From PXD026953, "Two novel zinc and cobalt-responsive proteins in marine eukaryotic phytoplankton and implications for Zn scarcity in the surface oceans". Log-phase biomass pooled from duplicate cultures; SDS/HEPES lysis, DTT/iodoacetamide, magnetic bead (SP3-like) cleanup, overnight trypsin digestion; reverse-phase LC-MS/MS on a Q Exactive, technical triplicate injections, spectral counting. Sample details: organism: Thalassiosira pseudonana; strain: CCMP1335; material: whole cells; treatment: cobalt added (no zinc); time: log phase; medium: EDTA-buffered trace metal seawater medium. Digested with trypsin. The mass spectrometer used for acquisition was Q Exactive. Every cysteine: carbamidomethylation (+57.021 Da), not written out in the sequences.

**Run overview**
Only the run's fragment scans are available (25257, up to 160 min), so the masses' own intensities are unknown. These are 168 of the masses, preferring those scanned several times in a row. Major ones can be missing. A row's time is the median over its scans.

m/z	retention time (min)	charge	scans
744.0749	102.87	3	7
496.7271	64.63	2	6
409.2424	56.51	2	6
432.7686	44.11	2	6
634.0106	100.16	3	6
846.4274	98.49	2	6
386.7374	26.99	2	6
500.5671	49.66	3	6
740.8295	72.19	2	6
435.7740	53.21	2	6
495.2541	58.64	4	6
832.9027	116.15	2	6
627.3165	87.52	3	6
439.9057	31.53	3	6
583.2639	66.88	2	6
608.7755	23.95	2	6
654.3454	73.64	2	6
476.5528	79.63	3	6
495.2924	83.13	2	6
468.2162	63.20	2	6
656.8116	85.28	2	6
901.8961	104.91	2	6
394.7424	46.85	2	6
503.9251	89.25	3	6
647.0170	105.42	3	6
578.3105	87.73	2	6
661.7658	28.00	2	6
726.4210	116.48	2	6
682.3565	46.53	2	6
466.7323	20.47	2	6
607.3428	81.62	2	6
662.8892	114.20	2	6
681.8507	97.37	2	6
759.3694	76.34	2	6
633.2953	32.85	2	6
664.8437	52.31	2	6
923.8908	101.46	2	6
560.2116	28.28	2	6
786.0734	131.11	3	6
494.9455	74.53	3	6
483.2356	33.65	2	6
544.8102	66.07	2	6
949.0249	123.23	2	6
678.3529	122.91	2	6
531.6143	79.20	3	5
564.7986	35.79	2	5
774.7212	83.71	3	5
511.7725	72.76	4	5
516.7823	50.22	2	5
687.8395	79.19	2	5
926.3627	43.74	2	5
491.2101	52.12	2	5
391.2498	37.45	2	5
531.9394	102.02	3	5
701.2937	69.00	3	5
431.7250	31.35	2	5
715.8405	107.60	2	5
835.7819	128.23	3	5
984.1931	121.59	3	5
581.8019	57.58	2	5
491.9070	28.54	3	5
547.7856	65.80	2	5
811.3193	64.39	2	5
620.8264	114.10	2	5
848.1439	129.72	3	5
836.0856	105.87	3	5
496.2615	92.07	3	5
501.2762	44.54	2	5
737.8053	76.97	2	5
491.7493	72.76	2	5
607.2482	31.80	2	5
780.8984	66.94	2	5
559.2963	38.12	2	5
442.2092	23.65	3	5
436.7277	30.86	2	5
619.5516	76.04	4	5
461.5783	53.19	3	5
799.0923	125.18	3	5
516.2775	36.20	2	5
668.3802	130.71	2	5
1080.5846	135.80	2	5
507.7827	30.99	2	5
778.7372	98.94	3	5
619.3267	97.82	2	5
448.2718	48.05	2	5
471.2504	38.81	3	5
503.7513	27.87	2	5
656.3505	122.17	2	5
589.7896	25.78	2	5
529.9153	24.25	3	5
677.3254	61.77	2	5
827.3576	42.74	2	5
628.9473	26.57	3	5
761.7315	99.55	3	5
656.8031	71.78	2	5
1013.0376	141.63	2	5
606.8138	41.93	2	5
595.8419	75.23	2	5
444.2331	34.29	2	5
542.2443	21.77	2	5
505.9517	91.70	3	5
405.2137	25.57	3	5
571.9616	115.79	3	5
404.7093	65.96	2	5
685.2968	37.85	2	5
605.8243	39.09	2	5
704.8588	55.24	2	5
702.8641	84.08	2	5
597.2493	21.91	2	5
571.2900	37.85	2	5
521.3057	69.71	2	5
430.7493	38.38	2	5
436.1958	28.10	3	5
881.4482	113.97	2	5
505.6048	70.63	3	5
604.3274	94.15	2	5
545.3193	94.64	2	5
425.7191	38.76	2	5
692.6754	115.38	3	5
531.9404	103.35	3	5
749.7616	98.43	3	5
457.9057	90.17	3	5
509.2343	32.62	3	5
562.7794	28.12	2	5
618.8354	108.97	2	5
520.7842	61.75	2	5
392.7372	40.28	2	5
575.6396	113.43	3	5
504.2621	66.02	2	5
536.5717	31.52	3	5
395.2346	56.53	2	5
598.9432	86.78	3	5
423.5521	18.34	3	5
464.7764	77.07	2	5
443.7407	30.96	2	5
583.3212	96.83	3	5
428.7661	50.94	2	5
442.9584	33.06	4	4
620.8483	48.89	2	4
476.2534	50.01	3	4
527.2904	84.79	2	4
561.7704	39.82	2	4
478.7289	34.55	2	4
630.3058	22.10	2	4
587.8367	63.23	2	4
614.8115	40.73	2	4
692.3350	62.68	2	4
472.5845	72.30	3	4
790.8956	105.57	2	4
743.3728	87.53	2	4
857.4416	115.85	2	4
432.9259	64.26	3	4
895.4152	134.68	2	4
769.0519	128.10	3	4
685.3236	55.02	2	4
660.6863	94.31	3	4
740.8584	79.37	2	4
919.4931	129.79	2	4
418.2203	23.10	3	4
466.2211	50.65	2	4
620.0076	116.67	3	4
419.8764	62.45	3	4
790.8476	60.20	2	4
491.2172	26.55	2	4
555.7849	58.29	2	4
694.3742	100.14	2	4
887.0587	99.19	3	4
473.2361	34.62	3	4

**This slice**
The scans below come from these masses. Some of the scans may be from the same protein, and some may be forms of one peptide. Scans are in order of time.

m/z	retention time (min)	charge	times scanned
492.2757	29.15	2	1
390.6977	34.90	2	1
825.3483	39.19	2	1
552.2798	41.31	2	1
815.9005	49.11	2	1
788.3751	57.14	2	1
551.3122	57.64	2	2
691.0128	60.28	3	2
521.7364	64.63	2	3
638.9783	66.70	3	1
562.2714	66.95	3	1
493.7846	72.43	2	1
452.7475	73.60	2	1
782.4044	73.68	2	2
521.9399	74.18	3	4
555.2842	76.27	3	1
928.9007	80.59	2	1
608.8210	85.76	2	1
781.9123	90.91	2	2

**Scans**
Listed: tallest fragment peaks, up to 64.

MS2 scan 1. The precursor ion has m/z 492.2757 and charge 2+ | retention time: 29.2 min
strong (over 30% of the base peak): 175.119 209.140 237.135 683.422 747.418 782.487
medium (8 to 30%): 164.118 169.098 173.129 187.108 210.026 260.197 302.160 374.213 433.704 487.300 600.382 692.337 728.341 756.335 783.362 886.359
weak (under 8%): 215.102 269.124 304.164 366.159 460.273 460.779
What it could be:
#1 HVM(+15.99)IIAQR, probability 0.99
Peak annotations: 175.119 y1, 209.140 a2, 237.135 b2, 366.159 b3-H2O, 374.213 y3, 487.300 y4, 600.382 y5, 683.422 y6-CH4SO, 747.418 y6, 782.487 y7-CH4SO

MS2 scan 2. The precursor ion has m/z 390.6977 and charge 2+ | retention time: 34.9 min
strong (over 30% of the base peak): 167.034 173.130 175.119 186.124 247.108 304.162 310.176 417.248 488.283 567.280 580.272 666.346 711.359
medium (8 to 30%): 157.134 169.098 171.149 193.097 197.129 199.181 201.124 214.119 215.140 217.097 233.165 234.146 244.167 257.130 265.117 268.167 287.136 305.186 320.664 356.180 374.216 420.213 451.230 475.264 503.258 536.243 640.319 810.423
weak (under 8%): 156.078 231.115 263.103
What it could be:
#1 NVFDASK, probability 0.85
Peak annotations: 186.124 a2, 214.119 b2, 234.146 y2, 305.186 y3, 420.213 y4, 567.280 y5, 666.346 y6
Probably mixed in: FNVVAHEAQR (3+, m/z 390.87): 175.119 y1, 374.216 y3, 503.258 y4, 640.319 y5, 711.359 y6, 810.423 y7

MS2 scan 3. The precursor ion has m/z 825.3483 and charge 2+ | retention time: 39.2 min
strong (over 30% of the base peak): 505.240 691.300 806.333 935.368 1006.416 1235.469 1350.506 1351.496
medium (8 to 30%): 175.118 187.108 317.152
What it could be:
#1 VSLDGGDAEDADENSR, probability 0.99
Peak annotations: 175.118 y1, 187.108 b2, 505.240 y4, 691.300 y6, 806.333 y7, 935.368 y8, 1006.416 y9, 1235.469 y12, 1350.506 y13

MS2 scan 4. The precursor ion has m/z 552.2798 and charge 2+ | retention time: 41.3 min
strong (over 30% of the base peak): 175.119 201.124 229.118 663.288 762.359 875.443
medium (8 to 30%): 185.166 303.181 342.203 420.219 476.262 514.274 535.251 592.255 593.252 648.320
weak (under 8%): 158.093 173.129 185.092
What it could be:
#1 VELVACEQR, probability 0.99
Peak annotations: 158.093 y1-NH3, 175.119 y1, 201.124 a2, 229.118 b2, 303.181 y2, 342.203 b3, 592.255 y4, 663.288 y5, 762.359 y6, 875.443 y7

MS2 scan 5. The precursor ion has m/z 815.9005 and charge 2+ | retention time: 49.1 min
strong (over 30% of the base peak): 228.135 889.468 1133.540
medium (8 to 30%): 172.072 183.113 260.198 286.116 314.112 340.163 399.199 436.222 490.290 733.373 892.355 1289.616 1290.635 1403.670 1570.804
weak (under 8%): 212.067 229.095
What it could be:
#1 INNGVDEGVNETEIK, probability 0.99
Peak annotations: 172.072 int. NG, 228.135 b2, 229.095 int. NN, 260.198 y2, 286.116 int. NNG, 399.199 b4, 490.290 y4, 733.373 y6, 889.468 y8, 1133.540 y10, 1289.616 y12, 1403.670 y13

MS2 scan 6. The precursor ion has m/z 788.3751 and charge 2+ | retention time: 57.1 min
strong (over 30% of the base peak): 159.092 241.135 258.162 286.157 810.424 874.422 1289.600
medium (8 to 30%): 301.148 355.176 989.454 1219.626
What it could be:
#1 WVNSVDPNNM(+15.99)LNR isolated at M+1, probability 0.80
Peak annotations: 159.092 immonium W, 258.162 a2, 286.157 b2, 810.424 y7-CH4SO, 874.422 y7, 989.454 y8, 1289.600 y11

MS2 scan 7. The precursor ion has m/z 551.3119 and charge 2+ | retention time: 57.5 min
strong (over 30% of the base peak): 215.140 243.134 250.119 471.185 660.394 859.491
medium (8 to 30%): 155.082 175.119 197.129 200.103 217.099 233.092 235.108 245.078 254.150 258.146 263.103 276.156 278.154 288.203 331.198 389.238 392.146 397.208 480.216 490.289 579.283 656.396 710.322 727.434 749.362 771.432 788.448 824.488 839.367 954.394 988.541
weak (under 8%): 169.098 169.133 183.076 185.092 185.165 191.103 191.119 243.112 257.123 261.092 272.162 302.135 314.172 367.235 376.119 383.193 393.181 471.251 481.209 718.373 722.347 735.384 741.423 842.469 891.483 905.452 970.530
What it could be:
#1 LEAQGLTLEK, probability 0.99
Peak annotations: 200.103 int. AQ, 215.140 a2, 243.134 b2, 254.150 int. GLT-H2O, 257.123 int. AQG, 258.146 y2-H2O, 272.162 int. GLT, 276.156 y2, 314.172 b3, 389.238 y3, 490.289 y4, 660.394 y6, 771.432 y7-NH3, 788.448 y7, 842.469 y8-NH3, 859.491 y8, 970.530 y9-H2O, 988.541 y9
Probably mixed in: FDEMVSDMK (2+, m/z 551.23): 263.103 b2, 278.154 y2, 392.146 b3, 393.181 y3, 480.216 y4, 579.283 y5, 710.322 y6, 839.367 y7, 954.394 y8

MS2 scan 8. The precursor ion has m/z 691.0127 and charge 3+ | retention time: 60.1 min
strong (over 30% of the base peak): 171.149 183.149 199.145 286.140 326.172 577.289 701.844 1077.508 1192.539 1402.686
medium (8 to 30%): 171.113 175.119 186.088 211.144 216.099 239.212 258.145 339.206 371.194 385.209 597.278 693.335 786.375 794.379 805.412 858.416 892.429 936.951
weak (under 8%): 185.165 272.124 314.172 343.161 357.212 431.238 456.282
What it could be:
#1 VVDGIGQPIDGGASLDNCKR, probability 0.99
Peak annotations: 171.113 int. GI, 171.149 a2, 175.119 y1, 183.149 int. PI-CO, 186.088 int. GQ, 199.145 b2, 211.144 int. PI, 216.099 int. GAS, 272.124 int. VDG, 286.140 int. DGI, 314.172 b3, 326.172 int. PID, 339.206 int. QPI, 343.161 int. LDN, 371.194 b4, 385.209 int. VDGI, 577.289 y4, 693.335 y13-NH3++, 701.844 y13++, 794.379 y15++, 805.412 y6, 892.429 y7, 936.951 y18++, 1077.508 y10, 1192.539 y11, 1402.686 y13

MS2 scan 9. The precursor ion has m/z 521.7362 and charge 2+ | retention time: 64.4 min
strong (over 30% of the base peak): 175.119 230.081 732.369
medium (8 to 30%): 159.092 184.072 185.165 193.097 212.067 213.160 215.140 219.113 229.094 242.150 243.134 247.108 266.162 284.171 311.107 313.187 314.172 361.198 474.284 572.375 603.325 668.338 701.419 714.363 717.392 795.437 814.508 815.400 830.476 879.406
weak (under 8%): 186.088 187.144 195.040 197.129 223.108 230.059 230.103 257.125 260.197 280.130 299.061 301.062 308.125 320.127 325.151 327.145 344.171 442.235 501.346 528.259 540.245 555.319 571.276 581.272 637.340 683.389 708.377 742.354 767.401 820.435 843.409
What it could be:
#1 YM(+15.99)EELWR, probability 0.99
Peak annotations: 159.092 immonium W, 175.119 y1, 247.108 b2-CH4SO, 311.107 b2, 344.171 y2-NH3, 361.198 y2, 474.284 y3, 603.325 y4, 714.363 y5-H2O, 732.369 y5, 879.406 y6

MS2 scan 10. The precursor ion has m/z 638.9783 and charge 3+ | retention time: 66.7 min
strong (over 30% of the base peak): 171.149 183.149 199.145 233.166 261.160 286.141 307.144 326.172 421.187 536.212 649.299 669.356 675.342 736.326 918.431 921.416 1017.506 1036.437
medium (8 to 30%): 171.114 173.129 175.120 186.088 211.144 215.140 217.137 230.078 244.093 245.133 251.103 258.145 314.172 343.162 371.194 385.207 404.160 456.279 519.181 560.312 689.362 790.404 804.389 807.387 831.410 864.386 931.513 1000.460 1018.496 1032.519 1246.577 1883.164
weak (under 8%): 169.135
Against scan 8, this peptide measures about 156.10 Da lighter. The peaks in common include scan 8's b2, b3 and b4. Shifted by that mass: scan 8's y4 to 421.187 (y3 here), y6 to 649.299 (y5 here), y7 to 736.326 (y6 here), y10 to 921.416 (y9 here), y11 to 1036.437 (y10 here).
What it could be:
#1 VVDGIGQPIDGGASLDNCK, probability 0.99
Peak annotations: 171.114 int. GI, 171.149 a2, 183.149 int. PI-CO, 186.088 int. GQ, 199.145 b2, 211.144 int. PI, 230.078 int. DN, 286.141 int. DGI, 307.144 y2, 314.172 b3, 326.172 int. PID, 343.162 int. LDN, 371.194 b4, 385.207 int. VDGI, 404.160 y3-NH3, 421.187 y3, 519.181 y4-NH3, 536.212 y4, 649.299 y5, 669.356 b7, 736.326 y6, 864.386 y8, 921.416 y9, 1036.437 y10, 1246.577 y12

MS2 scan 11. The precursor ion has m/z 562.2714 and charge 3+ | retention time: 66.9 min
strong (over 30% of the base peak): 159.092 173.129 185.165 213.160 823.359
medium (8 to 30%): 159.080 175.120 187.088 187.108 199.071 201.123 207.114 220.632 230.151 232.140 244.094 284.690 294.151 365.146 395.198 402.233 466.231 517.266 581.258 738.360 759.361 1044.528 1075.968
What it could be:
#1 VLNSYWVNQDATM(+15.99)K, probability 0.90
Peak annotations: 159.092 immonium W, 185.165 a2, 213.160 b2, 230.151 y2-CH4SO, 244.094 int. QD, 294.151 y2, 365.146 int. NSY, 395.198 y3, 402.233 y4-CH4SO, 466.231 y4, 581.258 y5, 759.361 y7-CH4SO, 823.359 y7

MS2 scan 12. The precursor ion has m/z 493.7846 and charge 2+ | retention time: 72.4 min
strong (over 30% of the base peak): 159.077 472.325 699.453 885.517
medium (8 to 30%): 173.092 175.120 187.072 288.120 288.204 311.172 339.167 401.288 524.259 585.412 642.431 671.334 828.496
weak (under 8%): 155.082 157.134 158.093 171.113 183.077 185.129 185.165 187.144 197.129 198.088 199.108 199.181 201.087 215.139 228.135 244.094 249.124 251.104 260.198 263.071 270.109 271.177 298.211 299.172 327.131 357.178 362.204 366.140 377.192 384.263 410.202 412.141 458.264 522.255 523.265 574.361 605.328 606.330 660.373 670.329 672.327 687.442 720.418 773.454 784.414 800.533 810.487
What it could be:
#1 TGEGGLALLR, probability 0.99
Peak annotations: 157.134 int. LA-CO, 158.093 y1-NH3, 159.077 b2, 171.113 int. GL, 175.120 y1, 185.129 int. LA, 187.072 int. GE, 228.135 int. GGL, 244.094 int. GEG, 270.109 b3-H2O, 271.177 y2-NH3, 288.120 b3, 288.204 y2, 298.211 int. LAL, 299.172 int. GGLA, 327.131 b4-H2O, 357.178 int. EGGL, 384.263 y3-NH3, 401.288 y3, 472.325 y4, 585.412 y5, 642.431 y6, 699.453 y7, 810.487 y8-H2O, 828.496 y8, 885.517 y9

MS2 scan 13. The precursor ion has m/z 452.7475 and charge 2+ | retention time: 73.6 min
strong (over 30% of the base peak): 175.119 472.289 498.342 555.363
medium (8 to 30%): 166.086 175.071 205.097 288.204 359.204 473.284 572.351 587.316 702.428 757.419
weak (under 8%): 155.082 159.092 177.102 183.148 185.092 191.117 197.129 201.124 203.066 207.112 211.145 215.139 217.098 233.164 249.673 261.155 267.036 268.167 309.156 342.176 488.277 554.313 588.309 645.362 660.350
What it could be:
#1 DSFGPLIR, probability 0.85
Peak annotations: 155.082 int. GP, 175.071 a2, 175.119 y1, 177.102 int. FG-CO, 183.148 int. PL-CO, 203.066 b2, 205.097 int. FG, 211.145 int. PL, 249.673 y4++, 268.167 int. GPL, 288.204 y2, 498.342 y4, 555.363 y5, 702.428 y6

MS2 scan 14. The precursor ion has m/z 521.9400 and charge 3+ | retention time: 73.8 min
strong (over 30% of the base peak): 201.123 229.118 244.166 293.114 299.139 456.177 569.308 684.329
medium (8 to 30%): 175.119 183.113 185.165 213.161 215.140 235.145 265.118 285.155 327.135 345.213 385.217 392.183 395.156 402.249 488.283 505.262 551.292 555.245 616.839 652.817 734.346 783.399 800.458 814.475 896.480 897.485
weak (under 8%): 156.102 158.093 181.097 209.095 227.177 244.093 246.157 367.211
What it could be:
#1 YYEVILVDPSHTK, probability 0.99
Peak annotations: 285.155 y5++, 299.139 a2, 327.135 b2, 367.211 y3-H2O, 385.217 y3, 392.183 int. YEV, 456.177 b3, 505.262 int. YEVI, 551.292 y5-H2O, 555.245 b4, 569.308 y5, 684.329 y6, 783.399 y7, 896.480 y8, 897.485 y8 isotope

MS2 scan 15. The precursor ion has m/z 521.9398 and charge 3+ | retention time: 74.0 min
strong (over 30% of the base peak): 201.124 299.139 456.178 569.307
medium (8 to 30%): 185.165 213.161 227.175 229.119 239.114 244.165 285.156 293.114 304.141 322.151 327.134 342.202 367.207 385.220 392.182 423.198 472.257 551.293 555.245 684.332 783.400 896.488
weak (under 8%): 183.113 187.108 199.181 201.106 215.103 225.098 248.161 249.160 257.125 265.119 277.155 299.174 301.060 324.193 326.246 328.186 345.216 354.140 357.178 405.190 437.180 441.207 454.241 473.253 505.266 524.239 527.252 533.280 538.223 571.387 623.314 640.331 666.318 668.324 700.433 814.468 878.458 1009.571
Same precursor as scan 14 and at about the same time. Recurring here: scan 14's b3, b4, y3, y5, y5++, y6, y7 and y8.
What it could be:
#1 YYEVILVDPSHTK, probability 0.99
Peak annotations: 185.165 int. VI-CO, 187.108 int. VD-CO, 199.181 int. IL-CO, 201.124 int. EV-CO, 213.161 int. VI, 215.103 int. VD, 225.098 int. SH, 227.175 int. IL, 229.119 int. EV, 239.114 int. HT, 248.161 y2, 265.119 int. YE-CO, 285.156 y5++, 293.114 int. YE, 299.139 a2, 304.141 int. PSH-H2O, 322.151 int. PSH, 324.193 int. EVI-H2O, 326.246 int. VIL, 327.134 b2, 328.186 int. LVD, 342.202 int. EVI, 367.207 y3-H2O, 385.220 y3, 392.182 int. YEV, 423.198 int. PSHT, 437.180 int. DPSH, 454.241 y4-H2O, 456.178 b3, 472.257 y4, 505.266 int. YEVI, 527.252 a4, 551.293 y5-H2O, 555.245 b4, 569.307 y5, 640.331 a5, 666.318 y6-H2O, 668.324 b5, 684.332 y6, 783.400 y7, 896.488 y8, 1009.571 y9

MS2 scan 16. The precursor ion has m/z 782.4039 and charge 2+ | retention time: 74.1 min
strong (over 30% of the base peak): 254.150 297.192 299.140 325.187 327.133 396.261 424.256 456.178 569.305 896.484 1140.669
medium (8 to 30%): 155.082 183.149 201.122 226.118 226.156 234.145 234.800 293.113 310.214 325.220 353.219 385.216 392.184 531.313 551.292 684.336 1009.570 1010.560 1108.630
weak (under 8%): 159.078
The same neutral mass as scan 15, at another charge and at about the same time. Recurring here: scan 15's b2, b3, y3, y5, y6, y8 and y9.
What it could be:
#1 YYEVILVDPSHTK, probability 0.99
Peak annotations: 293.113 int. YE, 299.140 a2, 327.133 b2, 385.216 y3, 392.184 int. YEV, 456.178 b3, 551.292 y5-H2O, 569.305 y5, 684.336 y6, 896.484 y8, 1009.570 y9, 1108.630 y10

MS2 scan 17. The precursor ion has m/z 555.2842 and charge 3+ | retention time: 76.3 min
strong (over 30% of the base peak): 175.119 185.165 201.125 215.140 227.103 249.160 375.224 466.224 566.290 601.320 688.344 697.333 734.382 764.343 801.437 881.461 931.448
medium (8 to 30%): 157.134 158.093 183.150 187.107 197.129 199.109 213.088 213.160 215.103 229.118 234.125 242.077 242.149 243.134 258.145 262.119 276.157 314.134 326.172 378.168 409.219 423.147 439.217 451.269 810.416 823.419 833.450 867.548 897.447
What it could be:
#1 EIVDSGYVLSPEVEK, probability 0.99
Peak annotations: 215.140 a2, 243.134 b2, 258.145 y2-H2O, 276.157 y2, 314.134 int. SPE, 326.172 int. PEV, 375.224 y3, 439.217 b4-H2O, 601.320 y5, 764.343 b7, 801.437 y7

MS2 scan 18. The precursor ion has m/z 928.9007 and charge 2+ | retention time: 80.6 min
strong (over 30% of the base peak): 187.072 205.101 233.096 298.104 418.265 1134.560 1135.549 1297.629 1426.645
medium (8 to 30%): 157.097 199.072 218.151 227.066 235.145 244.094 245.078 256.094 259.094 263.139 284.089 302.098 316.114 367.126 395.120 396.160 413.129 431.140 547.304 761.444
What it could be:
#1 EDGEEYDEETLESIAK, probability 0.99
Peak annotations: 187.072 int. GE, 218.151 y2, 227.066 b2-H2O, 245.078 b2, 259.094 int. EE, 284.089 b3-H2O, 298.104 int. GEE-H2O, 302.098 b3, 316.114 int. GEE, 413.129 b4-H2O, 418.265 y4, 431.140 b4, 547.304 y5, 761.444 y7, 1134.560 y10, 1297.629 y11, 1426.645 y12

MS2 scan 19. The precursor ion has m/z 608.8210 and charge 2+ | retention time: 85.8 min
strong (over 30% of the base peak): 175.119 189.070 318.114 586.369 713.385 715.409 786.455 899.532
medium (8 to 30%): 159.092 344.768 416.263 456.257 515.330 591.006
What it could be:
#1 MGELAEAVGALR, probability 0.99
Peak annotations: 175.119 y1, 189.070 b2, 318.114 b3, 416.263 y4, 515.330 y5, 586.369 y6, 715.409 y7, 786.455 y8, 899.532 y9

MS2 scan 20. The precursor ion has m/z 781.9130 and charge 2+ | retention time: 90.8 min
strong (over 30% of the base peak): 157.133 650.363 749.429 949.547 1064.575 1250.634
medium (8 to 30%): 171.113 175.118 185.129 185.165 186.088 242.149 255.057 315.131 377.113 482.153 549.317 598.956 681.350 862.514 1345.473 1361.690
What it could be:
#1 AIQGEDSLVTGGIFR, probability 0.99
Peak annotations: 157.133 a2, 171.113 int. GI, 175.118 y1, 185.129 b2, 186.088 int. QG, 242.149 int. IQ, 315.131 int. QGE, 549.317 y5, 650.363 y6, 749.429 y7, 862.514 y8, 949.547 y9, 1064.575 y10, 1250.634 y12

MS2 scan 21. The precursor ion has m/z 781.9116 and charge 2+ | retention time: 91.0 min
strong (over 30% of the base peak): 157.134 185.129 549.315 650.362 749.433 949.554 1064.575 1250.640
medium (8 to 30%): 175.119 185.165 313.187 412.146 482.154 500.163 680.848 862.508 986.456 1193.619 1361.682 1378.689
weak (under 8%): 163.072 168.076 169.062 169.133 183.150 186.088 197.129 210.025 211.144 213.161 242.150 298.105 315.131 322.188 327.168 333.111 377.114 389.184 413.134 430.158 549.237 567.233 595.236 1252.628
Same precursor as scan 20 and at about the same time. The peaks in common include scan 20's y1, y5, y6, y7, y8, y9, y10 and y12.
What it could be:
#1 AIQGEDSLVTGGIFR, probability 0.99
Peak annotations: 157.134 a2, 175.119 y1, 185.129 b2, 185.165 int. LV-CO, 186.088 int. QG, 213.161 int. LV, 242.150 int. IQ, 313.187 b3, 315.131 int. QGE, 322.188 y2, 430.158 int. QGED, 549.315 y5, 650.362 y6, 680.848 y13-H2O++, 749.433 y7, 862.508 y8, 949.554 y9, 1064.575 y10, 1193.619 y11, 1250.640 y12, 1361.682 y13-NH3, 1378.689 y13

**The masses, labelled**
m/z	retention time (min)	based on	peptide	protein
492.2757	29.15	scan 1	HVM(+15.99)IIAQR	RS7
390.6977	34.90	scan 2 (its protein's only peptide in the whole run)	NVFDASK	Uncharacterized protein (B8C5N9) (rests on one peptide)
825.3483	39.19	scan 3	VSLDGGDAEDADENSR	SPX domain-containing protein (B8BZ92)
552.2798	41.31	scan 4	VELVACEQR	PH domain-containing protein (B8C7C0)
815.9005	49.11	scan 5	INNGVDEGVNETEIK	SPX domain-containing protein (B8BZ92)
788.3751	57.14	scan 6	WVNSVDPNNM(+15.99)LNR isolated at M+1 (uncertain)	Uncharacterized protein (B8BSE1), if the peptide is right
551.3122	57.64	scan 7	LEAQGLTLEK	Uncharacterized protein (B8BSE1)
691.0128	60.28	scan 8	VVDGIGQPIDGGASLDNCKR	atpA
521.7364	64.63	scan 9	YM(+15.99)EELWR	RL15
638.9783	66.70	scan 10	VVDGIGQPIDGGASLDNCK	atpA
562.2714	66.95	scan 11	VLNSYWVNQDATM(+15.99)K	RL15
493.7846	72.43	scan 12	TGEGGLALLR	Uncharacterized protein (B8C1Y8)
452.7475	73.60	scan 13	DSFGPLIR	PH domain-containing protein (B8C7C0)
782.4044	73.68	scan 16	YYEVILVDPSHTK	RL15
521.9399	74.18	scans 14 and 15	YYEVILVDPSHTK	RL15
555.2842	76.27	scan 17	EIVDSGYVLSPEVEK	atpA
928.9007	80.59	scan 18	EDGEEYDEETLESIAK	PH domain-containing protein (B8C7C0)
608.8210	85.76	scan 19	MGELAEAVGALR	SPX domain-containing protein (B8BZ92)
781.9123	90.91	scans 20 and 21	AIQGEDSLVTGGIFR	Uncharacterized protein (B8C1Y8)

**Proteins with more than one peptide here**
- Scans 3, 5 and 19: 3 peptides of SPX domain-containing protein (THAPSDRAFT_22245, B8BZ92, Thalassiosira pseudonana). These scans cover residues 96-107, 118-133 and 667-681 of its 954 residues.
- Scans 4, 13 and 18: 3 peptides of PH domain-containing protein (THAPSDRAFT_23829, B8C7C0, Thalassiosira pseudonana). These scans cover residues 279-287, 405-420 and 584-591 of its 837 residues.
- Scans 8, 10 and 17: 3 peptides of ATP synthase subunit alpha (atpA, B8C6C6, Thalassiosira pseudonana). These scans cover residues 144-163 and 513-527 of its 542 residues.
- Scans 9, 11, 14, 15 and 16: 3 peptides of Ribosomal protein L15 (RL15, B8BS57, Thalassiosira pseudonana). These scans cover residues 6-12 and 115-141 of its 205 residues.
- Scans 12, 20 and 21: 2 peptides of Uncharacterized protein (THAPSDRAFT_5098, B8C1Y8, Thalassiosira pseudonana). These scans cover residues 293-307 and 339-348 of its 430 residues.